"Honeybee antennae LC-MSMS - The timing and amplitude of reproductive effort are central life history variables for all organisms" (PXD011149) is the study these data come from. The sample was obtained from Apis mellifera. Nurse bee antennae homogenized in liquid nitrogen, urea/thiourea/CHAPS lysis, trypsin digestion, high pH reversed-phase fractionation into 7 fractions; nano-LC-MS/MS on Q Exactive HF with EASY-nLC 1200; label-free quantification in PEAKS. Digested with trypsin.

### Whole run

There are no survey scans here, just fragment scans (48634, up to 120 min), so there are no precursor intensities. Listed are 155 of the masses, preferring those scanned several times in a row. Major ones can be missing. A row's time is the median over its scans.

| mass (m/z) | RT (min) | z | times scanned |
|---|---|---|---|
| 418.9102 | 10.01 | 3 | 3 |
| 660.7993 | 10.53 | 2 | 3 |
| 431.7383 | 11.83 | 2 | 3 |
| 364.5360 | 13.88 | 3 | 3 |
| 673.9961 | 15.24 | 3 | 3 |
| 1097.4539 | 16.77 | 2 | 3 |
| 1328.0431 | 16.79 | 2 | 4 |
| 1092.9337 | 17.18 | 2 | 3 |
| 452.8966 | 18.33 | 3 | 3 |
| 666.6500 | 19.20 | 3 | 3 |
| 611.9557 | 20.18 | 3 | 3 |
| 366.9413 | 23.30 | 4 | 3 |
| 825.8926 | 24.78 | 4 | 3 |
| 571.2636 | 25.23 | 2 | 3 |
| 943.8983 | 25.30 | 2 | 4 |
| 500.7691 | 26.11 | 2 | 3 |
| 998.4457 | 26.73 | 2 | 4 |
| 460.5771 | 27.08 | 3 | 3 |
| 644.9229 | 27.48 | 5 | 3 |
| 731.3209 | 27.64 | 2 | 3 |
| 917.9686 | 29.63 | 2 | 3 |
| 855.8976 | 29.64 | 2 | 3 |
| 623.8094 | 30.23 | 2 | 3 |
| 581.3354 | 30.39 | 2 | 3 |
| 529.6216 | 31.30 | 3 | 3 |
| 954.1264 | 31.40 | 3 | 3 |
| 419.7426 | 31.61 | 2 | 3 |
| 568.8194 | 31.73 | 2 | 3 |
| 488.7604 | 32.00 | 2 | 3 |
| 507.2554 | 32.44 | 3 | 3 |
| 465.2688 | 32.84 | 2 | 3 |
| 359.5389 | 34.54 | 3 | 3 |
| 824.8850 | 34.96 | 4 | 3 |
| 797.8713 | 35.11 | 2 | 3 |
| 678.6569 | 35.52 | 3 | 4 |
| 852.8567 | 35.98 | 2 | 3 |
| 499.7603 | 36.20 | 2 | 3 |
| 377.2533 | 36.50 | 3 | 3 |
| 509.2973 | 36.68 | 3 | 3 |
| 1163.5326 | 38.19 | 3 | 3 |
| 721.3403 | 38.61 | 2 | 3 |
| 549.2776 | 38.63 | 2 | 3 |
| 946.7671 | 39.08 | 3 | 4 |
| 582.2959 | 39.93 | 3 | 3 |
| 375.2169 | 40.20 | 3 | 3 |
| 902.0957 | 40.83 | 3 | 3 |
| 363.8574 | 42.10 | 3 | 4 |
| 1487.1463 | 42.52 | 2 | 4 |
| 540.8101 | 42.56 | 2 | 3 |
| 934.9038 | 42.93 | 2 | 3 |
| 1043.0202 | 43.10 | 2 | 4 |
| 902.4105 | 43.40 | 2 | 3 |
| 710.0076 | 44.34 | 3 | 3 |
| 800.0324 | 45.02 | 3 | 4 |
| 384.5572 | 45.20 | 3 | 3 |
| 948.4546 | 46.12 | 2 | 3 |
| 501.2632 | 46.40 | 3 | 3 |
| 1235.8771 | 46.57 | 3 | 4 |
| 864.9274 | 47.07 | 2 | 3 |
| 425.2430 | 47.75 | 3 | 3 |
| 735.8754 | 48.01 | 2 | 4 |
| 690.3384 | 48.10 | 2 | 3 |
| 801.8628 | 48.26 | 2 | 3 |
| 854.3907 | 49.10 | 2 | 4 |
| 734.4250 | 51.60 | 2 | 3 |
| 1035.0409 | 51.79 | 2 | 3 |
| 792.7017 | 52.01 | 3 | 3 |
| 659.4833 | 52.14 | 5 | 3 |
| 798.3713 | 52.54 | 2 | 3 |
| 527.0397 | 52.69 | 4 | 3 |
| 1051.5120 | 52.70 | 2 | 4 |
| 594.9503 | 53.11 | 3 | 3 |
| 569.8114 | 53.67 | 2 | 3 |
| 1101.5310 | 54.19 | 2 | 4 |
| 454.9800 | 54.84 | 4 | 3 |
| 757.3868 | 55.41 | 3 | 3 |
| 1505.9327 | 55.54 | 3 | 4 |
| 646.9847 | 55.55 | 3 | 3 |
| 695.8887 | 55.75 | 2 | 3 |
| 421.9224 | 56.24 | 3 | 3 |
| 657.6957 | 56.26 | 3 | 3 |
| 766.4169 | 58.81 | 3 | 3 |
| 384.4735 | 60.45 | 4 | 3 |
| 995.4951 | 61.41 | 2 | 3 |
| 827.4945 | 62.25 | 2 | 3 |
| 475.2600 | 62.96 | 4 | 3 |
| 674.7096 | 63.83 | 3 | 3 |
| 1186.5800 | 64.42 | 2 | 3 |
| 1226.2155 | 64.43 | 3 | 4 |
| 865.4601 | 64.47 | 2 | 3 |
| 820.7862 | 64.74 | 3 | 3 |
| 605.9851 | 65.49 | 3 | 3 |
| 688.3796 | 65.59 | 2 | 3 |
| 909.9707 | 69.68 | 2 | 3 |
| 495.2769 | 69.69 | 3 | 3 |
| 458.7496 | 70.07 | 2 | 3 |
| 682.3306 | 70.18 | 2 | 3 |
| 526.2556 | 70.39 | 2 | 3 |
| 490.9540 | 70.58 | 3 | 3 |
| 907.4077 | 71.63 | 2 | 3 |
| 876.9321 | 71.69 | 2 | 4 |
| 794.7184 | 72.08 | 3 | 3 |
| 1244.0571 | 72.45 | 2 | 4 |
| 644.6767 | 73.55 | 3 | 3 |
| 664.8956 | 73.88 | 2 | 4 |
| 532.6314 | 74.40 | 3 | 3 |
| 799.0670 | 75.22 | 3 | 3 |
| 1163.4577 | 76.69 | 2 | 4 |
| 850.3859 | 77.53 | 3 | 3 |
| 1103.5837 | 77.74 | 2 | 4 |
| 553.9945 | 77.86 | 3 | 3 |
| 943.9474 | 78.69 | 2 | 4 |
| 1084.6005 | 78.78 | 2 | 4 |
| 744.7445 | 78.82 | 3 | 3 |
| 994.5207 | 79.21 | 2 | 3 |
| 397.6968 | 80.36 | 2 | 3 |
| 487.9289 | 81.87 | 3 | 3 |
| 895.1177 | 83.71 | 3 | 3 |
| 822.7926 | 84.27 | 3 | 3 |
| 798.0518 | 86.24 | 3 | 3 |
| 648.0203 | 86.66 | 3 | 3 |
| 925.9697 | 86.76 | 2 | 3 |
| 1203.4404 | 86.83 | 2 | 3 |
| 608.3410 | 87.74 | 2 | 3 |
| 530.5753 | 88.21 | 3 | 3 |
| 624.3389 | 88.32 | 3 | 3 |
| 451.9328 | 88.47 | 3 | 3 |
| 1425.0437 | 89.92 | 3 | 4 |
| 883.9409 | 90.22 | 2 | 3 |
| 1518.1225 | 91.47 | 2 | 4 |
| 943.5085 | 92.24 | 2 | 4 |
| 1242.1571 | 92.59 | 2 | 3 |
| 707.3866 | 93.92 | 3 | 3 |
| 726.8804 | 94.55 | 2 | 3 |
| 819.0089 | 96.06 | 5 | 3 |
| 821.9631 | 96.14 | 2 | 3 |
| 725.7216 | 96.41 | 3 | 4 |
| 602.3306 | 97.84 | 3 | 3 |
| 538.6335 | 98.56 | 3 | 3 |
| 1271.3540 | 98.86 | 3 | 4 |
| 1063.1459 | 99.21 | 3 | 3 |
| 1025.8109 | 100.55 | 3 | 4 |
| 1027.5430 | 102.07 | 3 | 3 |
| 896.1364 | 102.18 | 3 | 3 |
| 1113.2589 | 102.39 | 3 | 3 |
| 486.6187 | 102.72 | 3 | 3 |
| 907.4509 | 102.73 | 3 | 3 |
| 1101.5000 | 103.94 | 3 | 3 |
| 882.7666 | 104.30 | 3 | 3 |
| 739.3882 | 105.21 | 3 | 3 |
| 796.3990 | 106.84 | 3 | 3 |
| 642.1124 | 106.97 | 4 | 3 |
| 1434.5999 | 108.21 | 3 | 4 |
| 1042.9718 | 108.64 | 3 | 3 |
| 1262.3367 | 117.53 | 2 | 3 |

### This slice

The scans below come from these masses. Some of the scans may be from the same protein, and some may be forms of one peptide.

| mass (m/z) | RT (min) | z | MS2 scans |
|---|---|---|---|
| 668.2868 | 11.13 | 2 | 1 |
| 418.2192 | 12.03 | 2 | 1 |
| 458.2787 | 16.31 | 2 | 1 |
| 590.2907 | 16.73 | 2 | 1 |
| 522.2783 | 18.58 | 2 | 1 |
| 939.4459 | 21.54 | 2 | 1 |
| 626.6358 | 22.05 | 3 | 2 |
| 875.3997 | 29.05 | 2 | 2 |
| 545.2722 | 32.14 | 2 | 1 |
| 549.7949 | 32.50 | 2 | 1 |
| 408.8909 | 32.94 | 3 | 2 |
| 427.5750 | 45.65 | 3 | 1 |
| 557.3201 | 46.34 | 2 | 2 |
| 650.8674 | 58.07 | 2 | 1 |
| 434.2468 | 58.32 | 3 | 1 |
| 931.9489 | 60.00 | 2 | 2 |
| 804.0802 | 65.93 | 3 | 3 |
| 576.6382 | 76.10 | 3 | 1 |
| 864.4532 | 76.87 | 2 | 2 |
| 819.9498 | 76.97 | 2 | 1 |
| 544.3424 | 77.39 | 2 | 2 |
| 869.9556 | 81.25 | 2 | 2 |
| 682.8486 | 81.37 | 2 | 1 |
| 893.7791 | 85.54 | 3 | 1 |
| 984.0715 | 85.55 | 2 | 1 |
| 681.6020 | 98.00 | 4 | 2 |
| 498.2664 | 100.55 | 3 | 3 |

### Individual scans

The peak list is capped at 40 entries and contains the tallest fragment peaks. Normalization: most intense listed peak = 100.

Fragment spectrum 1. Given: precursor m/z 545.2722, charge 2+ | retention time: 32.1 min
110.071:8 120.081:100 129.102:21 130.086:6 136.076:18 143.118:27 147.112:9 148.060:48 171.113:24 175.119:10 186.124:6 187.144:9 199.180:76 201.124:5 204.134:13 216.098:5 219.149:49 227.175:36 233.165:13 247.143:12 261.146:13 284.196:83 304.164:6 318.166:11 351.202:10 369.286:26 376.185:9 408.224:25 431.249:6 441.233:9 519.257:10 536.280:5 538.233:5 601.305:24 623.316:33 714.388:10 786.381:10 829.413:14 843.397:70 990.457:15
Peptide call: VFGYSQGFGK, confident
Protein: Sex-regulated protein janus-A (100576467, A0A7M7G9V0)
Peaks accounted for:
110.071 8 ?
120.081 100 Imm-F
129.102 21 y(1)-18
130.086 6 y(1)-17
136.076 18 Imm-Y
143.118 27 ?
147.112 9 y(1)
148.060 48 ?
171.113 24 ?
175.119 10 ?
186.124 6 y(2)-18
187.144 9 ?
199.180 76 ?
201.124 5 ?
204.134 13 y(2)
216.098 5 int SQ
219.149 49 a(2)
227.175 36 ?
233.165 13 ?
247.143 12 b(2)
261.146 13 ?
284.196 83 ?
304.164 6 b(3)
318.166 11 ?
351.202 10 y(3)
369.286 26 ?
376.185 9 ?
408.224 25 y(4)
431.249 6 ?
441.233 9 ?
519.257 10 y(5)-17
536.280 5 y(5)
538.233 5 ?
601.305 24 ?
623.316 33 y(6)
714.388 10 ?
786.381 10 y(7)
829.413 14 ?
843.397 70 y(8)
990.457 15 y(9)

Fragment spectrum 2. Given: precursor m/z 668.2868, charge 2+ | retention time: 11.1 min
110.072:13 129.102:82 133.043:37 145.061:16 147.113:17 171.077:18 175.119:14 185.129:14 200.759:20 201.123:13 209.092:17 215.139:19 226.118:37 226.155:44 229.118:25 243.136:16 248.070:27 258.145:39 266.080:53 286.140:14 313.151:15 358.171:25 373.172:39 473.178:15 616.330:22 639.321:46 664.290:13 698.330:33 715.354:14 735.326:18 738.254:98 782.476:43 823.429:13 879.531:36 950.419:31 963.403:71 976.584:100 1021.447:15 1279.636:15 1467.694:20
Peptide call: SGLDPKPQSC[Carbamidomethyl]C[Carbamidomethyl]S, confident
Protein: thioredoxin-disulfide reductase (NADPH) (Trxr-1, A0A7M6W8H4)
Peaks accounted for:
110.072 13 ?
129.102 82 ?
133.043 37 Imm-C(cam)
145.061 16 b(2)
147.113 17 ?
171.077 18 ?
175.119 14 ?
185.129 14 ?
200.759 20 ?
201.123 13 ?
209.092 17 ?
215.139 19 ?
226.118 37 ?
226.155 44 ?
229.118 25 ?
243.136 16 ?
248.070 27 y(2)-18
258.145 39 b(3)
266.080 53 y(2)
286.140 14 int GLD
313.151 15 int PQS
358.171 25 ?
373.172 39 b(4)
473.178 15 ?
616.330 22 ?
639.321 46 ?
664.290 13 ?
698.330 33 int PKPQSC[Carbamidomethyl]
715.354 14 ?
735.326 18 ?
738.254 98 y(6)
782.476 43 ?
823.429 13 b(8)
879.531 36 ?
950.419 31 ?
963.403 71 y(8)
976.584 100 ?
1021.447 15 ?
1279.636 15 ?
1467.694 20 ?

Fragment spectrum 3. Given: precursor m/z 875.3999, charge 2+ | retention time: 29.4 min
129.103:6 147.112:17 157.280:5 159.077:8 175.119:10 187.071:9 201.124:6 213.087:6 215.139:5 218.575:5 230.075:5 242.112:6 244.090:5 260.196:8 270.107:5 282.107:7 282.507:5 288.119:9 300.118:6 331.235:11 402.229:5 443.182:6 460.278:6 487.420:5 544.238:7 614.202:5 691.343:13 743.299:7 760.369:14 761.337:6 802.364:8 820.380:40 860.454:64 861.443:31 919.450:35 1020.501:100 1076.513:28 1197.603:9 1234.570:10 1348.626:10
Peptide call: DATNDNVTVEC[Carbamidomethyl]AEAIK, confident
Protein: Isocitrate dehydrogenase [NADP] (LOC551276, A0A7M7R7E3)
Peaks accounted for:
129.103 6 y(1)-18
147.112 17 y(1)
157.280 5 ?
159.077 8 a(2)
175.119 10 ?
187.071 9 b(2)
201.124 6 int VT
213.087 6 ?
215.139 5 ?
218.575 5 ?
230.075 5 int ND
242.112 6 ?
244.090 5 ?
260.196 8 y(2)
270.107 5 b(3)-18
282.107 7 ?
282.507 5 ?
288.119 9 b(3)
300.118 6 ?
331.235 11 y(3)
402.229 5 ?
443.182 6 ?
460.278 6 y(4)
487.420 5 ?
544.238 7 ?
614.202 5 b(6)-17
691.343 13 y(6)
743.299 7 ?
760.369 14 ?
761.337 6 ?
802.364 8 ?
820.380 40 y(7)
860.454 64 ?
861.443 31 ?
919.450 35 y(8)
1020.501 100 y(9)
1076.513 28 ?
1197.603 9 ?
1234.570 10 ?
1348.626 10 y(12)

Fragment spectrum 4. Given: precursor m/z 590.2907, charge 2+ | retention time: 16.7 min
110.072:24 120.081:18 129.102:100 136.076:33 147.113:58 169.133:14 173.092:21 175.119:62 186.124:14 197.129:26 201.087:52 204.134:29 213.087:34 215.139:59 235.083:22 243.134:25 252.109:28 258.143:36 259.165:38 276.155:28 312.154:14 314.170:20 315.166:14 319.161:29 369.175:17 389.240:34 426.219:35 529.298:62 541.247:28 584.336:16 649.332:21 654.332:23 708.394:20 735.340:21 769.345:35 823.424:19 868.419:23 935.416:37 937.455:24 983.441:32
Peptide call: VPDVDIDGHGR, confident
Protein: Sex-regulated protein janus-A (100576467, A0A7M7G9V0)
Peaks accounted for:
110.072 24 Imm-H
120.081 18 ?
129.102 100 ?
136.076 33 ?
147.113 58 ?
169.133 14 a(2)
173.092 21 ?
175.119 62 y(1)
186.124 14 ?
197.129 26 b(2)
201.087 52 ?
204.134 29 ?
213.087 34 ?
215.139 59 ?
235.083 22 ?
243.134 25 ?
252.109 28 int GHG
258.143 36 ?
259.165 38 ?
276.155 28 ?
312.154 14 b(3)
314.170 20 ?
315.166 14 ?
319.161 29 y(6)-17^2
369.175 17 ?
389.240 34 ?
426.219 35 y(4)
529.298 62 ?
541.247 28 y(5)
584.336 16 ?
649.332 21 ?
654.332 23 y(6)
708.394 20 ?
735.340 21 ?
769.345 35 y(7)
823.424 19 ?
868.419 23 y(8)
935.416 37 ?
937.455 24 ?
983.441 32 y(9)

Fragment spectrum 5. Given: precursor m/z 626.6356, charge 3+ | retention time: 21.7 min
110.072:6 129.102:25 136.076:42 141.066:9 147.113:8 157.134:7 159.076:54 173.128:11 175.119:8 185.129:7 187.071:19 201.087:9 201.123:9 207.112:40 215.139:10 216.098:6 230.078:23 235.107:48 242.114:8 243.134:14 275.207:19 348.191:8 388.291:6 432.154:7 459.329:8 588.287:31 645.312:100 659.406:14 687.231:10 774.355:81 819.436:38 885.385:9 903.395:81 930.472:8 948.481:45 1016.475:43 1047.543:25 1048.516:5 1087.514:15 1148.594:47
Relative to scan 3, this peptide measures about 128.10 Da heavier. The peaks in common include that scan's b(2) and y(1). Moved by the same mass: that scan's y(2) to 388.291 (y(3) here), y(3) to 459.329 (y(4) here), y(6) to 819.436 (y(7) here), y(7) to 948.481 (y(8) here), y(8) to 1047.543 (y(9) here).
Peptide call: DATNDNVTVEC[Carbamidomethyl]AEAIKK, confident
Protein: Isocitrate dehydrogenase [NADP] (LOC551276, A0A7M7R7E3)
Peaks accounted for:
110.072 6 ?
129.102 25 y(1)-18
136.076 42 ?
141.066 9 ?
147.113 8 y(1)
157.134 7 ?
159.076 54 a(2)
173.128 11 ?
175.119 8 ?
185.129 7 ?
187.071 19 b(2)
201.087 9 ?
201.123 9 ?
207.112 40 ?
215.139 10 ?
216.098 6 ?
230.078 23 ?
235.107 48 ?
242.114 8 ?
243.134 14 ?
275.207 19 y(2)
348.191 8 ?
388.291 6 y(3)
432.154 7 int C[Carbamidomethyl]AEA
459.329 8 y(4)
588.287 31 y(16)^3
645.312 100 ?
659.406 14 y(6)
687.231 10 ?
774.355 81 ?
819.436 38 y(7)
885.385 9 ?
903.395 81 ?
930.472 8 y(8)-18
948.481 45 y(8)
1016.475 43 ?
1047.543 25 y(9)
1048.516 5 ?
1087.514 15 ?
1148.594 47 y(10)

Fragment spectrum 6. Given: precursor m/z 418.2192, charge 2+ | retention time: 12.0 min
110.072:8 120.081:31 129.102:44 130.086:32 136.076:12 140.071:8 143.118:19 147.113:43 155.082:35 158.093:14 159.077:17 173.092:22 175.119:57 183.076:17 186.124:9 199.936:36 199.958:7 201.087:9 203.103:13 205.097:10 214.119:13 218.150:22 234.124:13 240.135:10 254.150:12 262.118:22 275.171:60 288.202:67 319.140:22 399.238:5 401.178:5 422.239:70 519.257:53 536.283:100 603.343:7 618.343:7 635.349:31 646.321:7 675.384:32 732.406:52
Peptide call: EAVNFGAK, confident
Protein: thioredoxin-disulfide reductase (NADPH) (Trxr-1, A0A7M6W8H4)
Peaks accounted for:
110.072 8 ?
120.081 31 Imm-F
129.102 44 y(1)-18
130.086 32 y(1)-17
136.076 12 ?
140.071 8 ?
143.118 19 ?
147.113 43 y(1)
155.082 35 ?
158.093 14 ?
159.077 17 ?
173.092 22 a(2)
175.119 57 ?
183.076 17 b(2)-18
186.124 9 int VN-28
199.936 36 ?
199.958 7 ?
201.087 9 b(2)
203.103 13 ?
205.097 10 int FG
214.119 13 int VN
218.150 22 y(2)
234.124 13 int NF-28
240.135 10 ?
254.150 12 ?
262.118 22 int NF
275.171 60 y(3)
288.202 67 ?
319.140 22 int NFG
399.238 5 ?
401.178 5 ?
422.239 70 y(4)
519.257 53 y(5)-17
536.283 100 y(5)
603.343 7 ?
618.343 7 ?
635.349 31 y(6)
646.321 7 ?
675.384 32 ?
732.406 52 ?

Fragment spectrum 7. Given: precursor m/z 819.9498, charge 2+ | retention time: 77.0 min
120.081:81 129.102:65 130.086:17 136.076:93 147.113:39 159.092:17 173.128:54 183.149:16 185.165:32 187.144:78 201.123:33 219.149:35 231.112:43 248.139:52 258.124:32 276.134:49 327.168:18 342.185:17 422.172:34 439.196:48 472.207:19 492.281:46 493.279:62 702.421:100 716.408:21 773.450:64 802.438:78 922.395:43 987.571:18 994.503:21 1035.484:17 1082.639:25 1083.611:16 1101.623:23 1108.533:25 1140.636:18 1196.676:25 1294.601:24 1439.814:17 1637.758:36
Peptide call: QFYVNTIAPIMLTK, confident
Protein: Uncharacterized protein LOC724327 isoform X1 (724327, A0A7M7LKD7)
Peaks accounted for:
120.081 81 Imm-F
129.102 65 y(1)-18
130.086 17 y(1)-17
136.076 93 Imm-Y
147.113 39 y(1)
159.092 17 ?
173.128 54 ?
183.149 16 ?
185.165 32 ?
187.144 78 ?
201.123 33 ?
219.149 35 ?
231.112 43 ?
248.139 52 a(2)
258.124 32 b(2)-18
276.134 49 b(2)
327.168 18 ?
342.185 17 int PIM
422.172 34 b(3)-17
439.196 48 b(3)
472.207 19 ?
492.281 46 y(4)
493.279 62 ?
702.421 100 y(6)
716.408 21 ?
773.450 64 y(7)
802.438 78 ?
922.395 43 ?
987.571 18 ?
994.503 21 ?
1035.484 17 ?
1082.639 25 ?
1083.611 16 y(10)-18
1101.623 23 y(10)
1108.533 25 ?
1140.636 18 ?
1196.676 25 ?
1294.601 24 ?
1439.814 17 ?
1637.758 36 ?

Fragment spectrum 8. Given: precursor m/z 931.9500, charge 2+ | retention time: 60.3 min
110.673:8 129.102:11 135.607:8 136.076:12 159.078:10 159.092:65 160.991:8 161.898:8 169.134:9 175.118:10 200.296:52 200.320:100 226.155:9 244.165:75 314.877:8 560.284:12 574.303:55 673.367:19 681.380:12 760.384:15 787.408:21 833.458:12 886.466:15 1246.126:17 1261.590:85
Peptide call: GSTWGLGGTC[Carbamidomethyl]VNVGC[Carbamidomethyl]IPK, probable
Protein: thioredoxin-disulfide reductase (NADPH) (Trxr-1, A0A7M6W8H4)
Peaks accounted for:
110.673 8 ?
129.102 11 y(1)-18
135.607 8 ?
136.076 12 ?
159.078 10 ?
159.092 65 Imm-W
160.991 8 ?
161.898 8 ?
169.134 9 ?
175.118 10 ?
200.296 52 ?
200.320 100 ?
226.155 9 y(2)-18
244.165 75 y(2)
314.877 8 ?
560.284 12 ?
574.303 55 y(5)
673.367 19 y(6)
681.380 12 ?
760.384 15 ?
787.408 21 y(7)
833.458 12 ?
886.466 15 y(8)
1246.126 17 ?
1261.590 85 y(12)

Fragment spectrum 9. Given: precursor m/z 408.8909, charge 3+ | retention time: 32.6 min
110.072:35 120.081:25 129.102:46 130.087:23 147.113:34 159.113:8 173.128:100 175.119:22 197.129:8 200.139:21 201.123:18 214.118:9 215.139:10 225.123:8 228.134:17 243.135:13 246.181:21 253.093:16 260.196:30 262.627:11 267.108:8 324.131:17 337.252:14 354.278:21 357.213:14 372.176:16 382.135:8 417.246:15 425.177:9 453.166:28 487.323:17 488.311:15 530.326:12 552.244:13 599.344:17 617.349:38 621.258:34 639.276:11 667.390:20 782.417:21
Peptide call: ADHEVSVNILK, confident
Protein: Sex-regulated protein janus-A (100576467, A0A7M7G9V0)
Peaks accounted for:
110.072 35 Imm-H
120.081 25 ?
129.102 46 y(1)-18
130.087 23 y(1)-17
147.113 34 y(1)
159.113 8 ?
173.128 100 ?
175.119 22 ?
197.129 8 ?
200.139 21 ?
201.123 18 ?
214.118 9 ?
215.139 10 ?
225.123 8 ?
228.134 17 ?
243.135 13 ?
246.181 21 ?
253.093 16 ?
260.196 30 y(2)
262.627 11 ?
267.108 8 ?
324.131 17 b(3)
337.252 14 ?
354.278 21 ?
357.213 14 ?
372.176 16 ?
382.135 8 int DHE
417.246 15 ?
425.177 9 a(4)
453.166 28 b(4)
487.323 17 y(4)
488.311 15 ?
530.326 12 ?
552.244 13 b(5)
599.344 17 ?
617.349 38 ?
621.258 34 b(6)-18
639.276 11 b(6)
667.390 20 ?
782.417 21 ?

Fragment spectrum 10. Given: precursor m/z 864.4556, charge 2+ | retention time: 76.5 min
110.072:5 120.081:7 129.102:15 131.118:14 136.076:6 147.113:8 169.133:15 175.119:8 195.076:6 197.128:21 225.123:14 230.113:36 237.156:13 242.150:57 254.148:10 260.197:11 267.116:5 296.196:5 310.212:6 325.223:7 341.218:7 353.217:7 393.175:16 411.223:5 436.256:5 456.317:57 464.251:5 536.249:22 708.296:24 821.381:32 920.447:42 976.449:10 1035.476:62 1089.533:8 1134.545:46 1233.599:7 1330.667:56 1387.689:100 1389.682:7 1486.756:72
Peptide call: IQVGPVVDVLGDEMTR, confident
Protein: Isocitrate dehydrogenase [NADP] (LOC551276, A0A7M7R7E3)
Peaks accounted for:
110.072 5 ?
120.081 7 ?
129.102 15 ?
131.118 14 ?
136.076 6 ?
147.113 8 ?
169.133 15 int PV-28
175.119 8 y(1)
195.076 6 ?
197.128 21 int PV
225.123 14 b(2)-17
230.113 36 ?
237.156 13 ?
242.150 57 b(2)
254.148 10 int VGP
260.197 11 ?
267.116 5 ?
296.196 5 int PVV
310.212 6 ?
325.223 7 ?
341.218 7 b(3)
353.217 7 int VGPV
393.175 16 ?
411.223 5 int PVVD
436.256 5 ?
456.317 57 ?
464.251 5 ?
536.249 22 y(4)
708.296 24 y(6)
821.381 32 y(7)
920.447 42 y(8)
976.449 10 ?
1035.476 62 y(9)
1089.533 8 ?
1134.545 46 y(10)
1233.599 7 ?
1330.667 56 y(12)
1387.689 100 y(13)
1389.682 7 ?
1486.756 72 y(14)

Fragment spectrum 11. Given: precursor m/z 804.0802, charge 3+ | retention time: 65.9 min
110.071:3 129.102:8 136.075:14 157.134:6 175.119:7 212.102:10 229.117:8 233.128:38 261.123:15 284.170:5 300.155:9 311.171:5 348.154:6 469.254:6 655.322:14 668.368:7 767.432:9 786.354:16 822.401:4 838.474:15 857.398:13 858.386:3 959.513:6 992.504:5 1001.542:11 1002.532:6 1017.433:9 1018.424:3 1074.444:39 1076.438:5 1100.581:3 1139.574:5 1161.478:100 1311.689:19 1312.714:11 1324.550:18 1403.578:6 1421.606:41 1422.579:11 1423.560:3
Peptide call: IDAIDEQTNVPNVYAVGDVLHK, probable
Protein: thioredoxin-disulfide reductase (NADPH) (Trxr-1, A0A7M6W8H4)
Peaks accounted for:
110.071 3 Imm-H
129.102 8 y(1)-18
136.075 14 Imm-Y
157.134 6 ?
175.119 7 ?
212.102 10 ?
229.117 8 b(2)
233.128 38 ?
261.123 15 ?
284.170 5 y(2)
300.155 9 b(3)
311.171 5 ?
348.154 6 ?
469.254 6 ?
655.322 14 ?
668.368 7 y(6)
767.432 9 y(7)
786.354 16 ?
822.401 4 ?
838.474 15 y(8)
857.398 13 ?
858.386 3 ?
959.513 6 ?
992.504 5 ?
1001.542 11 y(9)
1002.532 6 ?
1017.433 9 ?
1018.424 3 ?
1074.444 39 ?
1076.438 5 ?
1100.581 3 ?
1139.574 5 ?
1161.478 100 ?
1311.689 19 y(12)
1312.714 11 ?
1324.550 18 ?
1403.578 6 ?
1421.606 41 ?
1422.579 11 ?
1423.560 3 ?

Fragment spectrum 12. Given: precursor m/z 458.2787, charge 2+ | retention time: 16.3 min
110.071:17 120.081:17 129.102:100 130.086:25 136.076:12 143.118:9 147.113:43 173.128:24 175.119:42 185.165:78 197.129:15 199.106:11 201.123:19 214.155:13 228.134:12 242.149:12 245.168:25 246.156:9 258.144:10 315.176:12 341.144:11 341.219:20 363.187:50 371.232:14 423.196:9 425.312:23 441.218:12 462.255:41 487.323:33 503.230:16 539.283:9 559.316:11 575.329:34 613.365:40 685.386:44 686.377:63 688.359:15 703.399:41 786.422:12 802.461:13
Peptide call: LVQIVSEK, confident
Protein: Uncharacterized protein LOC724327 isoform X1 (724327, A0A7M7LKD7)
Peaks accounted for:
110.071 17 ?
120.081 17 ?
129.102 100 y(1)-18
130.086 25 y(1)-17
136.076 12 ?
143.118 9 ?
147.113 43 y(1)
173.128 24 ?
175.119 42 ?
185.165 78 a(2)
197.129 15 ?
199.106 11 ?
201.123 19 ?
214.155 13 int QI-28
228.134 12 int VQ
242.149 12 int QI
245.168 25 ?
246.156 9 ?
258.144 10 y(2)-18
315.176 12 ?
341.144 11 ?
341.219 20 b(3)
363.187 50 y(3)
371.232 14 ?
423.196 9 ?
425.312 23 ?
441.218 12 ?
462.255 41 y(4)
487.323 33 ?
503.230 16 ?
539.283 9 ?
559.316 11 ?
575.329 34 ?
613.365 40 ?
685.386 44 y(6)-18
686.377 63 y(6)-17
688.359 15 ?
703.399 41 y(6)
786.422 12 ?
802.461 13 y(7)

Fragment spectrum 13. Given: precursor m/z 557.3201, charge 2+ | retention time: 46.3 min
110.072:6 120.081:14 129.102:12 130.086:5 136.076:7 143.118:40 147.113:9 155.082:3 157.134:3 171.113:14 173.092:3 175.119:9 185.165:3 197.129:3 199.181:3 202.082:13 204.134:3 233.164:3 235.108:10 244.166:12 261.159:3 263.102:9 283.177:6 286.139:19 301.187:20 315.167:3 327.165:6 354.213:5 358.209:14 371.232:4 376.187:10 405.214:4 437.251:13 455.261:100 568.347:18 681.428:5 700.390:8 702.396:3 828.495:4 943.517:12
Peptide call: AVDFIIPGPGK, confident
Protein: Isocitrate dehydrogenase [NADP] (LOC551276, A0A7M7R7E3)
Peaks accounted for:
110.072 6 ?
120.081 14 Imm-F
129.102 12 y(1)-18
130.086 5 y(1)-17
136.076 7 ?
143.118 40 a(2)
147.113 9 y(1)
155.082 3 int PG
157.134 3 ?
171.113 14 b(2)
173.092 3 ?
175.119 9 ?
185.165 3 ?
197.129 3 ?
199.181 3 ?
202.082 13 ?
204.134 3 y(2)
233.164 3 int FI-28
235.108 10 int DF-28
244.166 12 ?
261.159 3 int FI
263.102 9 int DF
283.177 6 y(3)-18
286.139 19 b(3)
301.187 20 y(3)
315.167 3 ?
327.165 6 ?
354.213 5 ?
358.209 14 y(4)
371.232 4 ?
376.187 10 int DFI
405.214 4 ?
437.251 13 ?
455.261 100 y(5)
568.347 18 y(6)
681.428 5 y(7)
700.390 8 ?
702.396 3 ?
828.495 4 y(8)
943.517 12 y(9)

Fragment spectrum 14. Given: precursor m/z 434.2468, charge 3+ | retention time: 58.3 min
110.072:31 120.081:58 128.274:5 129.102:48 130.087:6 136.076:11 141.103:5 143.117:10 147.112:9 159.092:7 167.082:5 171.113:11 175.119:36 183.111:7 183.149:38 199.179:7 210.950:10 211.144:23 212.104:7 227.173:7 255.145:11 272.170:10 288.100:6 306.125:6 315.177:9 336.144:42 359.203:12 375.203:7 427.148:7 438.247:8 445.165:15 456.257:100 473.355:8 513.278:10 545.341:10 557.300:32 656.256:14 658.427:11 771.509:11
Peptide call: VAVLDFVTPSPR, confident
Protein: thioredoxin-disulfide reductase (NADPH) (Trxr-1, A0A7M6W8H4)
Peaks accounted for:
110.072 31 ?
120.081 58 Imm-F
128.274 5 ?
129.102 48 ?
130.087 6 ?
136.076 11 ?
141.103 5 ?
143.117 10 a(2)
147.112 9 ?
159.092 7 ?
167.082 5 ?
171.113 11 b(2)
175.119 36 y(1)
183.111 7 ?
183.149 38 ?
199.179 7 ?
210.950 10 ?
211.144 23 ?
212.104 7 ?
227.173 7 ?
255.145 11 y(2)-17
272.170 10 y(2)
288.100 6 ?
306.125 6 ?
315.177 9 ?
336.144 42 ?
359.203 12 y(3)
375.203 7 ?
427.148 7 ?
438.247 8 y(4)-18
445.165 15 ?
456.257 100 y(4)
473.355 8 ?
513.278 10 ?
545.341 10 ?
557.300 32 y(5)
656.256 14 ?
658.427 11 ?
771.509 11 ?

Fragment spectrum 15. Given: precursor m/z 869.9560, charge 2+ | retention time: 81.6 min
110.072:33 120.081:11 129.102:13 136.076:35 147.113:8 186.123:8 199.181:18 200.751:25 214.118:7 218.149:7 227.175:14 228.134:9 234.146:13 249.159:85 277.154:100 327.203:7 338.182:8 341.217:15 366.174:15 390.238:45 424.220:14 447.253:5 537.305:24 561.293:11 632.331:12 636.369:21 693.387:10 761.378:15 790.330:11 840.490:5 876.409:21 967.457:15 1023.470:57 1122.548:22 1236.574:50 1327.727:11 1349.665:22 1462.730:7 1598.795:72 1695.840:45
Peptide call: YILINVFDEANNVSK, confident
Protein: Sex-regulated protein janus-A (100576467, A0A7M7G9V0)
Peaks accounted for:
110.072 33 ?
120.081 11 Imm-F
129.102 13 y(1)-18
136.076 35 Imm-Y
147.113 8 y(1)
186.123 8 int NV-28
199.181 18 int IL-28
200.751 25 ?
214.118 7 int NV
218.149 7 ?
227.175 14 int IL
228.134 9 int IN
234.146 13 y(2)
249.159 85 a(2)
277.154 100 b(2)
327.203 7 int INV
338.182 8 ?
341.217 15 int LIN
366.174 15 ?
390.238 45 b(3)
424.220 14 ?
447.253 5 y(4)
537.305 24 ?
561.293 11 y(5)
632.331 12 y(6)
636.369 21 ?
693.387 10 ?
761.378 15 y(7)
790.330 11 ?
840.490 5 ?
876.409 21 y(8)
967.457 15 ?
1023.470 57 y(9)
1122.548 22 y(10)
1236.574 50 y(11)
1327.727 11 ?
1349.665 22 y(12)
1462.730 7 y(13)
1598.795 72 ?
1695.840 45 ?

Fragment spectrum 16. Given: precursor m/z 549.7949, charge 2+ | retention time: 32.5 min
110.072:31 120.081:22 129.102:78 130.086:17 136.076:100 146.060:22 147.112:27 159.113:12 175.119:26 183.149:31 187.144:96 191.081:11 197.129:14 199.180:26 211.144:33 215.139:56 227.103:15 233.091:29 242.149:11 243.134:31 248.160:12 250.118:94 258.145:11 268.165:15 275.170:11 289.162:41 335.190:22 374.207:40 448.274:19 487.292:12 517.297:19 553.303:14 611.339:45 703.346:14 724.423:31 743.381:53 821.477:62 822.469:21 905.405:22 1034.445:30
Peptide call: NYPLYLSTK, confident
Protein: Isocitrate dehydrogenase [NADP] (LOC551276, A0A7M7R7E3)
Peaks accounted for:
110.072 31 ?
120.081 22 ?
129.102 78 y(1)-18
130.086 17 y(1)-17
136.076 100 Imm-Y
146.060 22 ?
147.112 27 y(1)
159.113 12 ?
175.119 26 ?
183.149 31 ?
187.144 96 ?
191.081 11 ?
197.129 14 ?
199.180 26 ?
211.144 33 ?
215.139 56 ?
227.103 15 ?
233.091 29 ?
242.149 11 ?
243.134 31 ?
248.160 12 y(2)
250.118 94 a(2)
258.145 11 ?
268.165 15 ?
275.170 11 ?
289.162 41 ?
335.190 22 y(3)
374.207 40 int YPL
448.274 19 y(4)
487.292 12 int PLYL
517.297 19 ?
553.303 14 ?
611.339 45 y(5)
703.346 14 ?
724.423 31 y(6)
743.381 53 ?
821.477 62 y(7)
822.469 21 ?
905.405 22 ?
1034.445 30 ?

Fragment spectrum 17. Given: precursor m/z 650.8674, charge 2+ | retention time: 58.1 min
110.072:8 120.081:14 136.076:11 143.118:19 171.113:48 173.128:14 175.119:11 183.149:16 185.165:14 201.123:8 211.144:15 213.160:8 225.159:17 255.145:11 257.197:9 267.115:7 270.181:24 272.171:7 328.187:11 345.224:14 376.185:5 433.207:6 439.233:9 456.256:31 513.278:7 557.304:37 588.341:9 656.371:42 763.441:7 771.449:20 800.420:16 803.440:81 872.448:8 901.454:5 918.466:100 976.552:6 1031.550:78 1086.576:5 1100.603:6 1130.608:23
The same neutral mass as scan 14, in a different charge state and at about the same time. Shared peaks include scan 14's b(2), y(1), y(2), y(4) and y(5).
Peptide call: VAVLDFVTPSPR, confident
Protein: thioredoxin-disulfide reductase (NADPH) (Trxr-1, A0A7M6W8H4)
Peaks accounted for:
110.072 8 ?
120.081 14 Imm-F
136.076 11 ?
143.118 19 a(2)
171.113 48 b(2)
173.128 14 int VT-28
175.119 11 y(1)
183.149 16 ?
185.165 14 int VL-28
201.123 8 int VT
211.144 15 ?
213.160 8 int VL
225.159 17 ?
255.145 11 y(2)-17
257.197 9 ?
267.115 7 ?
270.181 24 b(3)
272.171 7 y(2)
328.187 11 int VLD
345.224 14 ?
376.185 5 int LDF
433.207 6 ?
439.233 9 y(4)-17
456.256 31 y(4)
513.278 7 ?
557.304 37 y(5)
588.341 9 ?
656.371 42 y(6)
763.441 7 ?
771.449 20 ?
800.420 16 ?
803.440 81 y(7)
872.448 8 ?
901.454 5 ?
918.466 100 y(8)
976.552 6 ?
1031.550 78 y(9)
1086.576 5 ?
1100.603 6 ?
1130.608 23 ?

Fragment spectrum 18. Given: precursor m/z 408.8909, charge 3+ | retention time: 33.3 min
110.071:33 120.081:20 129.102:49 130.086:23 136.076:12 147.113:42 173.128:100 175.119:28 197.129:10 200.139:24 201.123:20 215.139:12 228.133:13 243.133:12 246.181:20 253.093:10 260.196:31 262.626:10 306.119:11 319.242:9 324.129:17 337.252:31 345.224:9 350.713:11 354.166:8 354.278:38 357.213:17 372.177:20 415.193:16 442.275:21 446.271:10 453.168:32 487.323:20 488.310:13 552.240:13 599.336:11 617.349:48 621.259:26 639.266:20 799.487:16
The same precursor as scan 9. Recurring here: that scan's b(3), b(4), b(5), b(6), y(1), y(2) and y(4).
Peptide call: ADHEVSVNILK, confident
Protein: Sex-regulated protein janus-A (100576467, A0A7M7G9V0)
Peaks accounted for:
110.071 33 Imm-H
120.081 20 ?
129.102 49 y(1)-18
130.086 23 y(1)-17
136.076 12 ?
147.113 42 y(1)
173.128 100 ?
175.119 28 ?
197.129 10 ?
200.139 24 ?
201.123 20 ?
215.139 12 ?
228.133 13 ?
243.133 12 ?
246.181 20 ?
253.093 10 ?
260.196 31 y(2)
262.626 10 ?
306.119 11 b(3)-18
319.242 9 ?
324.129 17 b(3)
337.252 31 ?
345.224 9 ?
350.713 11 ?
354.166 8 ?
354.278 38 ?
357.213 17 ?
372.177 20 ?
415.193 16 ?
442.275 21 ?
446.271 10 ?
453.168 32 b(4)
487.323 20 y(4)
488.310 13 ?
552.240 13 b(5)
599.336 11 ?
617.349 48 ?
621.259 26 b(6)-18
639.266 20 b(6)
799.487 16 ?

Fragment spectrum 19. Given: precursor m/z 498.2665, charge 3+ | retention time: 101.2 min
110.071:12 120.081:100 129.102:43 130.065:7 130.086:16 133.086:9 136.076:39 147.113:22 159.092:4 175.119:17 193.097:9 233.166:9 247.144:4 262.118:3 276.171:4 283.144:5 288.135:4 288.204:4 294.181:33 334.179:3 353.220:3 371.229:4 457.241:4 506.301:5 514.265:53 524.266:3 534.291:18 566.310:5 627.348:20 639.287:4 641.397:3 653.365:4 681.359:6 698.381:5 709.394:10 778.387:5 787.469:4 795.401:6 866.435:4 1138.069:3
Peptide call: KIEYFNALGYFK, confident
Protein: thioredoxin-disulfide reductase (NADPH) (Trxr-1, A0A7M6W8H4)
Peaks accounted for:
110.071 12 ?
120.081 100 Imm-F
129.102 43 y(1)-18
130.065 7 ?
130.086 16 y(1)-17
133.086 9 ?
136.076 39 Imm-Y
147.113 22 y(1)
159.092 4 ?
175.119 17 ?
193.097 9 ?
233.166 9 ?
247.144 4 ?
262.118 3 int FN
276.171 4 y(2)-18
283.144 5 ?
288.135 4 ?
288.204 4 ?
294.181 33 y(2)
334.179 3 ?
353.220 3 b(3)-18
371.229 4 b(3)
457.241 4 y(3)
506.301 5 ?
514.265 53 y(4)
524.266 3 ?
534.291 18 b(4)
566.310 5 ?
627.348 20 y(5)
639.287 4 ?
641.397 3 ?
653.365 4 a(5)
681.359 6 b(5)
698.381 5 y(6)
709.394 10 ?
778.387 5 b(6)-17
787.469 4 ?
795.401 6 b(6)
866.435 4 b(7)
1138.069 3 ?

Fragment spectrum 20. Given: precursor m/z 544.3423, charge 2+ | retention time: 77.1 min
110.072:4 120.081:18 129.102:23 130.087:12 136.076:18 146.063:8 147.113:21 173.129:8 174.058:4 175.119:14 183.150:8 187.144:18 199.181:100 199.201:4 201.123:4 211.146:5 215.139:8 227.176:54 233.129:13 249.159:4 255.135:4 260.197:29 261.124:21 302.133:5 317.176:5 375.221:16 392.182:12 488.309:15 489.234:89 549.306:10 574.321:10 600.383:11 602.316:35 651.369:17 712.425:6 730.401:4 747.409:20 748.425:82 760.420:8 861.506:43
Peptide call: LILPYLDIK, confident
Protein: Isocitrate dehydrogenase [NADP] (LOC551276, A0A7M7R7E3)
Peaks accounted for:
110.072 4 ?
120.081 18 ?
129.102 23 y(1)-18
130.087 12 y(1)-17
136.076 18 Imm-Y
146.063 8 ?
147.113 21 y(1)
173.129 8 ?
174.058 4 ?
175.119 14 ?
183.150 8 int LP-28
187.144 18 ?
199.181 100 a(2)
199.201 4 ?
201.123 4 ?
211.146 5 int LP
215.139 8 ?
227.176 54 b(2)
233.129 13 int PY-28
249.159 4 ?
255.135 4 ?
260.197 29 y(2)
261.124 21 int PY
302.133 5 ?
317.176 5 ?
375.221 16 y(3)
392.182 12 int YLD
488.309 15 y(4)
489.234 89 int PYLD
549.306 10 ?
574.321 10 ?
600.383 11 ?
602.316 35 int PYLDI
651.369 17 y(5)
712.425 6 ?
730.401 4 ?
747.409 20 ?
748.425 82 y(6)
760.420 8 ?
861.506 43 y(7)

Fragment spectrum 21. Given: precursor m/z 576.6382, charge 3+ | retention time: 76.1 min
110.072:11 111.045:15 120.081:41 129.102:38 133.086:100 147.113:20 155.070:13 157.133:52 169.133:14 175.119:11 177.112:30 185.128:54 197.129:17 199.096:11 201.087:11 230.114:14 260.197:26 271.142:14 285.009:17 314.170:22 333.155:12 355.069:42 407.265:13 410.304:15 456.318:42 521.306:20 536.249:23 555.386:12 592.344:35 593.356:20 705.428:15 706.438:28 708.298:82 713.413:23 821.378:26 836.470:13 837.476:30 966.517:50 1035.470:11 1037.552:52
Same neutral mass as scan 10, in a different charge state and at about the same time. The peaks in common include that scan's y(1), y(4), y(6), y(7) and y(9).
Peptide call: IQVGPVVDVLGDEMTR, probable
Protein: Isocitrate dehydrogenase [NADP] (LOC551276, A0A7M7R7E3)
Peaks accounted for:
110.072 11 ?
111.045 15 ?
120.081 41 ?
129.102 38 ?
133.086 100 ?
147.113 20 ?
155.070 13 ?
157.133 52 ?
169.133 14 ?
175.119 11 y(1)
177.112 30 ?
185.128 54 ?
197.129 17 ?
199.096 11 ?
201.087 11 ?
230.114 14 ?
260.197 26 ?
271.142 14 ?
285.009 17 ?
314.170 22 ?
333.155 12 ?
355.069 42 ?
407.265 13 ?
410.304 15 ?
456.318 42 ?
521.306 20 ?
536.249 23 y(4)
555.386 12 ?
592.344 35 ?
593.356 20 ?
705.428 15 ?
706.438 28 ?
708.298 82 y(6)
713.413 23 ?
821.378 26 y(7)
836.470 13 ?
837.476 30 ?
966.517 50 ?
1035.470 11 y(9)
1037.552 52 ?
Apparently also in the isolation window: IAEMLANFLK/2 at m/z 575.32, with 147.113 = y(1) | 185.128 = b(2) | 260.197 = y(2) | 314.170 = b(3) | 407.265 = y(3) | 521.306 = y(4) | 592.344 = y(5) | 705.428 = y(6) | 836.470 = y(7)

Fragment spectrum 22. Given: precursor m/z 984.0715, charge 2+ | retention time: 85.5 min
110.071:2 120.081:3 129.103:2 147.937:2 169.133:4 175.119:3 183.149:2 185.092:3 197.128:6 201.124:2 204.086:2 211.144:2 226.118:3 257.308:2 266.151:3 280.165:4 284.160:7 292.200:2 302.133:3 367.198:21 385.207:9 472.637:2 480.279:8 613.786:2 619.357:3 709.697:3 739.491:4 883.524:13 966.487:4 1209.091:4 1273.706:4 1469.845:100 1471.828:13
Peptide call: SPVTIPVQYVGSPILQLR, probable
Protein: 39S ribosomal protein S30, mitochondrial (412984, A0A7M7R6M2)
Peaks accounted for:
110.071 2 ?
120.081 3 ?
129.103 2 ?
147.937 2 ?
169.133 4 int PV-28
175.119 3 y(1)
183.149 2 int IP-28
185.092 3 b(2)
197.128 6 int PV
201.124 2 int VT
204.086 2 ?
211.144 2 int IP
226.118 3 ?
257.308 2 ?
266.151 3 b(3)-18
280.165 4 ?
284.160 7 b(3)
292.200 2 ?
302.133 3 ?
367.198 21 b(4)-18
385.207 9 b(4)
472.637 2 ?
480.279 8 b(5)-18
613.786 2 ?
619.357 3 ?
709.697 3 ?
739.491 4 y(6)
883.524 13 y(8)
966.487 4 ?
1209.091 4 ?
1273.706 4 y(11)
1469.845 100 y(13)
1471.828 13 ?

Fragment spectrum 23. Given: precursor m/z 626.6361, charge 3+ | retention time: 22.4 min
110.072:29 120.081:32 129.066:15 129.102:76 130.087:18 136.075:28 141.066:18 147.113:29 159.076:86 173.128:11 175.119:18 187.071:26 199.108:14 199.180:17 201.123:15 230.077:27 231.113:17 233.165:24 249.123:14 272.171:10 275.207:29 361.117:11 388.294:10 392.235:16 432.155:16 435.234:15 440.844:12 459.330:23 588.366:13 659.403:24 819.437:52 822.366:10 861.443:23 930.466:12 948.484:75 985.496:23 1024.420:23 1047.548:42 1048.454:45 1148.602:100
The same precursor as scan 5. Recurring here: that scan's y(2), y(3), y(4), y(6), y(7), y(8), y(9) and y(10).
Peptide call: DATNDNVTVEC[Carbamidomethyl]AEAIKK, confident
Protein: Isocitrate dehydrogenase [NADP] (LOC551276, A0A7M7R7E3)
Peaks accounted for:
110.072 29 ?
120.081 32 ?
129.066 15 ?
129.102 76 y(1)-18
130.087 18 y(1)-17
136.075 28 ?
141.066 18 ?
147.113 29 y(1)
159.076 86 a(2)
173.128 11 int VT-28
175.119 18 ?
187.071 26 b(2)
199.108 14 ?
199.180 17 ?
201.123 15 int VT
230.077 27 int ND
231.113 17 ?
233.165 24 ?
249.123 14 ?
272.171 10 ?
275.207 29 y(2)
361.117 11 int EC[Carbamidomethyl]A
388.294 10 y(3)
392.235 16 ?
432.155 16 int C[Carbamidomethyl]AEA
435.234 15 ?
440.844 12 ?
459.330 23 y(4)
588.366 13 y(5)
659.403 24 y(6)
819.437 52 y(7)
822.366 10 ?
861.443 23 ?
930.466 12 y(8)-18
948.484 75 y(8)
985.496 23 ?
1024.420 23 ?
1047.548 42 y(9)
1048.454 45 ?
1148.602 100 y(10)

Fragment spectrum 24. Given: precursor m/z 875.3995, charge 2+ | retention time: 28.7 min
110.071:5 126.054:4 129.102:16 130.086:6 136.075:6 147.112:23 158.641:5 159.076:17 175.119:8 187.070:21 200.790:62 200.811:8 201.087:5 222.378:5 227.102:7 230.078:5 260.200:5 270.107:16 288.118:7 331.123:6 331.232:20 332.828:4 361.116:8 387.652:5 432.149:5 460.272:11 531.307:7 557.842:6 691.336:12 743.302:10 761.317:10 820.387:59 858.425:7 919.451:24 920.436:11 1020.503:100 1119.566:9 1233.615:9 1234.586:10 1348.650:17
Same precursor as scan 3. Recurring here: that scan's y(2), y(3), y(4), y(6), y(7), y(8), y(9) and y(12).
Peptide call: DATNDNVTVEC[Carbamidomethyl]AEAIK, confident
Protein: Isocitrate dehydrogenase [NADP] (LOC551276, A0A7M7R7E3)
Peaks accounted for:
110.071 5 ?
126.054 4 ?
129.102 16 y(1)-18
130.086 6 y(1)-17
136.075 6 ?
147.112 23 y(1)
158.641 5 ?
159.076 17 a(2)
175.119 8 ?
187.070 21 b(2)
200.790 62 ?
200.811 8 ?
201.087 5 int AE
222.378 5 ?
227.102 7 ?
230.078 5 int ND
260.200 5 y(2)
270.107 16 b(3)-18
288.118 7 b(3)
331.123 6 int TND
331.232 20 y(3)
332.828 4 ?
361.116 8 int EC[Carbamidomethyl]A
387.652 5 ?
432.149 5 ?
460.272 11 y(4)
531.307 7 y(5)
557.842 6 ?
691.336 12 y(6)
743.302 10 ?
761.317 10 ?
820.387 59 y(7)
858.425 7 ?
919.451 24 y(8)
920.436 11 ?
1020.503 100 y(9)
1119.566 9 y(10)
1233.615 9 y(11)
1234.586 10 ?
1348.650 17 y(12)

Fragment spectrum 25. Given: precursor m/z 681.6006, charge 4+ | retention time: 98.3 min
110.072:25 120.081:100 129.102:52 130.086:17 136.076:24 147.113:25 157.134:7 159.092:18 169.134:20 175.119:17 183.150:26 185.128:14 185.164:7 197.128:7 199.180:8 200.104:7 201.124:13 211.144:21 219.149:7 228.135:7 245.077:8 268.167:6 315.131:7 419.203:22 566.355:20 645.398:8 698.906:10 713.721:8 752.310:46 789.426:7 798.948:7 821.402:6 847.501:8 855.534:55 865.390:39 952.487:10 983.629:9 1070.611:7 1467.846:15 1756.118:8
Peptide call: AQWHNDIFDEAGEQVKPISGLQLK, probable
Protein: Sex-regulated protein janus-A (100576467, A0A7M7G9V0)
Peaks accounted for:
110.072 25 Imm-H
120.081 100 Imm-F
129.102 52 y(1)-18
130.086 17 y(1)-17
136.076 24 ?
147.113 25 y(1)
157.134 7 ?
159.092 18 Imm-W
169.134 20 ?
175.119 17 ?
183.150 26 int PI-28
185.128 14 ?
185.164 7 ?
197.128 7 ?
199.180 8 ?
200.104 7 b(2)
201.124 13 int IS
211.144 21 int PI
219.149 7 ?
228.135 7 int QV
245.077 8 int DE
268.167 6 ?
315.131 7 int GEQ
419.203 22 ?
566.355 20 ?
645.398 8 y(6)
698.906 10 y(13)^2
713.721 8 ?
752.310 46 b(6)
789.426 7 ?
798.948 7 y(15)^2
821.402 6 ?
847.501 8 ?
855.534 55 y(8)
865.390 39 b(7)
952.487 10 ?
983.629 9 y(9)
1070.611 7 ?
1467.846 15 y(14)
1756.118 8 ?

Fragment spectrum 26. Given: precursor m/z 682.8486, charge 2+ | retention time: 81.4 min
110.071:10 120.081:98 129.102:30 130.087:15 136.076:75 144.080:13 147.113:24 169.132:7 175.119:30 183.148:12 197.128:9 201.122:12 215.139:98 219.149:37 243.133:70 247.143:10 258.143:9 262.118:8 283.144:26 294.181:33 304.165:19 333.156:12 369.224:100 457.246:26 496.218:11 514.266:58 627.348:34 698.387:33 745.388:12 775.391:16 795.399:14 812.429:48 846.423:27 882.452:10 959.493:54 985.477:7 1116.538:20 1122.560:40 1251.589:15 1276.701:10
Relative to scan 19, this peptide measures about 128.10 Da lighter. The peaks in common include that scan's y(1), y(2), y(3), y(4), y(5) and y(6). Moved by the same mass: scan 19's b(3) to 243.133 (b(2) here).
Peptide call: IEYFNALGYFK, confident
Protein: thioredoxin-disulfide reductase (NADPH) (Trxr-1, A0A7M6W8H4)
Peaks accounted for:
110.071 10 ?
120.081 98 Imm-F
129.102 30 y(1)-18
130.087 15 y(1)-17
136.076 75 Imm-Y
144.080 13 ?
147.113 24 y(1)
169.132 7 ?
175.119 30 ?
183.148 12 ?
197.128 9 ?
201.122 12 ?
215.139 98 a(2)
219.149 37 ?
243.133 70 b(2)
247.143 10 ?
258.143 9 ?
262.118 8 int FN
283.144 26 ?
294.181 33 y(2)
304.165 19 ?
333.156 12 int FNA
369.224 100 ?
457.246 26 y(3)
496.218 11 int YFNA
514.266 58 y(4)
627.348 34 y(5)
698.387 33 y(6)
745.388 12 ?
775.391 16 ?
795.399 14 y(7)-17
812.429 48 y(7)
846.423 27 ?
882.452 10 ?
959.493 54 y(8)
985.477 7 ?
1116.538 20 ?
1122.560 40 y(9)
1251.589 15 ?
1276.701 10 ?

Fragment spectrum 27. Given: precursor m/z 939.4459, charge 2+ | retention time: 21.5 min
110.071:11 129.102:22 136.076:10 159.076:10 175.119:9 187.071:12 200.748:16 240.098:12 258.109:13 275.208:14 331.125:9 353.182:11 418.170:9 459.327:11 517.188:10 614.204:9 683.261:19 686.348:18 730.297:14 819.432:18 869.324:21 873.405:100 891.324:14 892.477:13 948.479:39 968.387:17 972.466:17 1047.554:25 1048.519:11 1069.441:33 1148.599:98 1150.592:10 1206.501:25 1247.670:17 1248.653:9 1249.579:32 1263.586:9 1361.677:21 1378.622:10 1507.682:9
The same neutral mass as scan 5, in a different charge state and at about the same time. The peaks in common include that scan's b(2), y(2), y(4), y(7), y(8), y(9) and y(10).
Peptide call: DATNDNVTVEC[Carbamidomethyl]AEAIKK, confident
Protein: Isocitrate dehydrogenase [NADP] (LOC551276, A0A7M7R7E3)
Peaks accounted for:
110.071 11 ?
129.102 22 y(1)-18
136.076 10 ?
159.076 10 a(2)
175.119 9 ?
187.071 12 b(2)
200.748 16 ?
240.098 12 ?
258.109 13 ?
275.208 14 y(2)
331.125 9 int TND
353.182 11 ?
418.170 9 ?
459.327 11 y(4)
517.188 10 b(5)
614.204 9 b(6)-17
683.261 19 ?
686.348 18 ?
730.297 14 b(7)
819.432 18 y(7)
869.324 21 ?
873.405 100 ?
891.324 14 ?
892.477 13 ?
948.479 39 y(8)
968.387 17 ?
972.466 17 ?
1047.554 25 y(9)
1048.519 11 ?
1069.441 33 ?
1148.599 98 y(10)
1150.592 10 ?
1206.501 25 ?
1247.670 17 y(11)
1248.653 9 ?
1249.579 32 ?
1263.586 9 ?
1361.677 21 ?
1378.622 10 ?
1507.682 9 ?

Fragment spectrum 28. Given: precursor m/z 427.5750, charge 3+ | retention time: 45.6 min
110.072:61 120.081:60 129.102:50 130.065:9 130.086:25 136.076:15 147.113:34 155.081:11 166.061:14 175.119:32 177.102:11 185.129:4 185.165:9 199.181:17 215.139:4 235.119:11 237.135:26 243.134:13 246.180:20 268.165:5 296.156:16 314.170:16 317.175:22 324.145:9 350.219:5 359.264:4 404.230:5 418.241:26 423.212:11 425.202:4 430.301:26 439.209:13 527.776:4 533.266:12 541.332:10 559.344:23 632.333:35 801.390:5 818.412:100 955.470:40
Peptide call: LLVHWVDKDR, confident
Protein: thioredoxin-disulfide reductase (NADPH) (Trxr-1, A0A7M6W8H4)
Peaks accounted for:
110.072 61 Imm-H
120.081 60 ?
129.102 50 ?
130.065 9 ?
130.086 25 ?
136.076 15 ?
147.113 34 ?
155.081 11 ?
166.061 14 ?
175.119 32 y(1)
177.102 11 ?
185.129 4 ?
185.165 9 ?
199.181 17 a(2)
215.139 4 ?
235.119 11 ?
237.135 26 int VH
243.134 13 ?
246.180 20 ?
268.165 5 ?
296.156 16 ?
314.170 16 ?
317.175 22 ?
324.145 9 int HW
350.219 5 int LVH
359.264 4 ?
404.230 5 ?
418.241 26 y(3)
423.212 11 int VHW
425.202 4 ?
430.301 26 ?
439.209 13 ?
527.776 4 y(8)^2
533.266 12 y(4)
541.332 10 ?
559.344 23 ?
632.333 35 y(5)
801.390 5 y(6)-17
818.412 100 y(6)
955.470 40 y(7)

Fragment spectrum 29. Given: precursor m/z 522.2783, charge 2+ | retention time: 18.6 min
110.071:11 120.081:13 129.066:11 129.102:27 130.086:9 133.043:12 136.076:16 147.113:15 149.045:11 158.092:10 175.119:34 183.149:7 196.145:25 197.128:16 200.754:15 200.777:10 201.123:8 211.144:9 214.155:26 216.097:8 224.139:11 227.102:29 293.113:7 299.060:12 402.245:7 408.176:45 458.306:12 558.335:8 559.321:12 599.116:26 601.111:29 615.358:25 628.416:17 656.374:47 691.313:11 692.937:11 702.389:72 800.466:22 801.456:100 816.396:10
Peptide call: NEGDAVIIGR, probable
Protein: Uncharacterized protein LOC409904 isoform X1 (LOC409904, A0A7M7GZK1)
Peaks accounted for:
110.071 11 ?
120.081 13 ?
129.066 11 ?
129.102 27 ?
130.086 9 ?
133.043 12 ?
136.076 16 ?
147.113 15 ?
149.045 11 ?
158.092 10 y(1)-17
175.119 34 y(1)
183.149 7 ?
196.145 25 ?
197.128 16 ?
200.754 15 ?
200.777 10 ?
201.123 8 ?
211.144 9 ?
214.155 26 ?
216.097 8 a(2)
224.139 11 ?
227.102 29 ?
293.113 7 ?
299.060 12 ?
402.245 7 ?
408.176 45 ?
458.306 12 y(4)
558.335 8 ?
559.321 12 ?
599.116 26 ?
601.111 29 ?
615.358 25 ?
628.416 17 y(6)
656.374 47 ?
691.313 11 ?
692.937 11 ?
702.389 72 ?
800.466 22 y(8)
801.456 100 ?
816.396 10 ?

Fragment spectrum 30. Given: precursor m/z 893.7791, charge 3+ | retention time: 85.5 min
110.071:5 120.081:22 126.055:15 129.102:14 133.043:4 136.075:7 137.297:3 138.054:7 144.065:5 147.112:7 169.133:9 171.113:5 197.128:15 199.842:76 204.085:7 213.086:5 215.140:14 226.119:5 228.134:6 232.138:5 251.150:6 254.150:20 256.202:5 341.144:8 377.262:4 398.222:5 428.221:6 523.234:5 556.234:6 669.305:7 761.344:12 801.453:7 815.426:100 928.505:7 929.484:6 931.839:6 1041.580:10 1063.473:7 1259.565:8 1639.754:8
Peptide call: no peptide assigned

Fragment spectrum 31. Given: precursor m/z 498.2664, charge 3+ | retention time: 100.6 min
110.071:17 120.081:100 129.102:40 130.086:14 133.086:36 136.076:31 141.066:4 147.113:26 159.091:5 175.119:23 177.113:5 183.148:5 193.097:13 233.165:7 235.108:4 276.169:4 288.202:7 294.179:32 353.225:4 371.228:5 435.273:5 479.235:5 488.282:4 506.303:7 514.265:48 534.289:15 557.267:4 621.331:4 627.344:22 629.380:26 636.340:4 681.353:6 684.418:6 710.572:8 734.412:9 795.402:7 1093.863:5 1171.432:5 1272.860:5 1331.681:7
Same precursor as scan 19. The peaks in common include scan 19's b(3), b(4), b(5), b(6), y(1), y(2), y(4) and y(5).
Peptide call: KIEYFNALGYFK, confident
Protein: thioredoxin-disulfide reductase (NADPH) (Trxr-1, A0A7M6W8H4)
Peaks accounted for:
110.071 17 ?
120.081 100 Imm-F
129.102 40 y(1)-18
130.086 14 y(1)-17
133.086 36 ?
136.076 31 Imm-Y
141.066 4 ?
147.113 26 y(1)
159.091 5 ?
175.119 23 ?
177.113 5 b(3)-18^2
183.148 5 ?
193.097 13 ?
233.165 7 ?
235.108 4 ?
276.169 4 y(2)-18
288.202 7 ?
294.179 32 y(2)
353.225 4 ?
371.228 5 b(3)
435.273 5 ?
479.235 5 ?
488.282 4 ?
506.303 7 ?
514.265 48 y(4)
534.289 15 b(4)
557.267 4 ?
621.331 4 ?
627.344 22 y(5)
629.380 26 ?
636.340 4 ?
681.353 6 b(5)
684.418 6 ?
710.572 8 ?
734.412 9 ?
795.402 7 b(6)
1093.863 5 ?
1171.432 5 ?
1272.860 5 ?
1331.681 7 ?

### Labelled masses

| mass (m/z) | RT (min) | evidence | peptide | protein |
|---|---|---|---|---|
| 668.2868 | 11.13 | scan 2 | SGLDPKPQSC[Carbamidomethyl]C[Carbamidomethyl]S | Trxr-1 |
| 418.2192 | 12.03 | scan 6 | EAVNFGAK | Trxr-1 |
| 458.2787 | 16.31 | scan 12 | LVQIVSEK | Uncharacterized protein LOC724327 isoform X1 (A0A7M7LKD7) |
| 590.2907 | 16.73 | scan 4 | VPDVDIDGHGR | Sex-regulated protein janus-A (A0A7M7G9V0) |
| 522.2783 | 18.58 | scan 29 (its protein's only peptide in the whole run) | NEGDAVIIGR | Uncharacterized protein LOC409904 isoform X1 (A0A7M7GZK1) (rests on one peptide) |
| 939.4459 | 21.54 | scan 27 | DATNDNVTVEC[Carbamidomethyl]AEAIKK | Isocitrate dehydrogenase [NADP] (A0A7M7R7E3) |
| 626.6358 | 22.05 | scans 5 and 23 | DATNDNVTVEC[Carbamidomethyl]AEAIKK | Isocitrate dehydrogenase [NADP] (A0A7M7R7E3) |
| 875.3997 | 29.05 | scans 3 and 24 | DATNDNVTVEC[Carbamidomethyl]AEAIK | Isocitrate dehydrogenase [NADP] (A0A7M7R7E3) |
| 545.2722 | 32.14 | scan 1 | VFGYSQGFGK | Sex-regulated protein janus-A (A0A7M7G9V0) |
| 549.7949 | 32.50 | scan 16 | NYPLYLSTK | Isocitrate dehydrogenase [NADP] (A0A7M7R7E3) |
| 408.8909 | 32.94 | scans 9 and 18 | ADHEVSVNILK | Sex-regulated protein janus-A (A0A7M7G9V0) |
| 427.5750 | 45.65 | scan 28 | LLVHWVDKDR | Trxr-1 |
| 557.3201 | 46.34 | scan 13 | AVDFIIPGPGK | Isocitrate dehydrogenase [NADP] (A0A7M7R7E3) |
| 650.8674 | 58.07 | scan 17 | VAVLDFVTPSPR | Trxr-1 |
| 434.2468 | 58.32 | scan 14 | VAVLDFVTPSPR | Trxr-1 |
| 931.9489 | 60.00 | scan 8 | GSTWGLGGTC[Carbamidomethyl]VNVGC[Carbamidomethyl]IPK | Trxr-1 |
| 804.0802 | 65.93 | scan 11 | IDAIDEQTNVPNVYAVGDVLHK | Trxr-1 |
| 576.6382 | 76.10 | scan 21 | IQVGPVVDVLGDEMTR | Isocitrate dehydrogenase [NADP] (A0A7M7R7E3) |
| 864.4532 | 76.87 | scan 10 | IQVGPVVDVLGDEMTR | Isocitrate dehydrogenase [NADP] (A0A7M7R7E3) |
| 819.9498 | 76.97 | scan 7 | QFYVNTIAPIMLTK | Uncharacterized protein LOC724327 isoform X1 (A0A7M7LKD7) |
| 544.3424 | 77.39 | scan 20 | LILPYLDIK | Isocitrate dehydrogenase [NADP] (A0A7M7R7E3) |
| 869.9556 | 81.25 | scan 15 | YILINVFDEANNVSK | Sex-regulated protein janus-A (A0A7M7G9V0) |
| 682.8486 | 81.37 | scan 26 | IEYFNALGYFK | Trxr-1 |
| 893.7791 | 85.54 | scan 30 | not assigned | - |
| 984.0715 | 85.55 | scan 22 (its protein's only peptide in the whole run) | SPVTIPVQYVGSPILQLR | 39S ribosomal protein S30, mitochondrial (A0A7M7R6M2) (rests on one peptide) |
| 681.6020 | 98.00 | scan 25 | AQWHNDIFDEAGEQVKPISGLQLK | Sex-regulated protein janus-A (A0A7M7G9V0) |
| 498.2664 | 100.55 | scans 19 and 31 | KIEYFNALGYFK | Trxr-1 |

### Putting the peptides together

- Scans 1, 4, 9, 15, 18 and 25: 5 peptides of Sex-regulated protein janus-A (100576467, A0A7M7G9V0). These scans cover residues 40-50, 53-67, 76-99 and 117-137 of its 152 residues.
- Scans 2, 6, 8, 11, 14, 17, 19, 26, 28 and 31: 8 peptides of thioredoxin-disulfide reductase (NADPH) (Trxr-1, A0A7M6W8H4). These scans cover residues 71-108, 167-178, 307-316, 355-376 and 526-537 of its 537 residues.
- Scans 3, 5, 10, 13, 16, 20, 21, 23, 24 and 27: 6 peptides of Isocitrate dehydrogenase [NADP] (LOC551276, A0A7M7R7E3). These scans cover residues 63-78, 88-96, 108-124, 199-209 and 260-268 of its 468 residues.
- Scans 7 and 12: 2 peptides of Uncharacterized protein LOC724327 isoform X1 (724327, A0A7M7LKD7). These scans cover residues 70-77 and 110-123 of its 248 residues.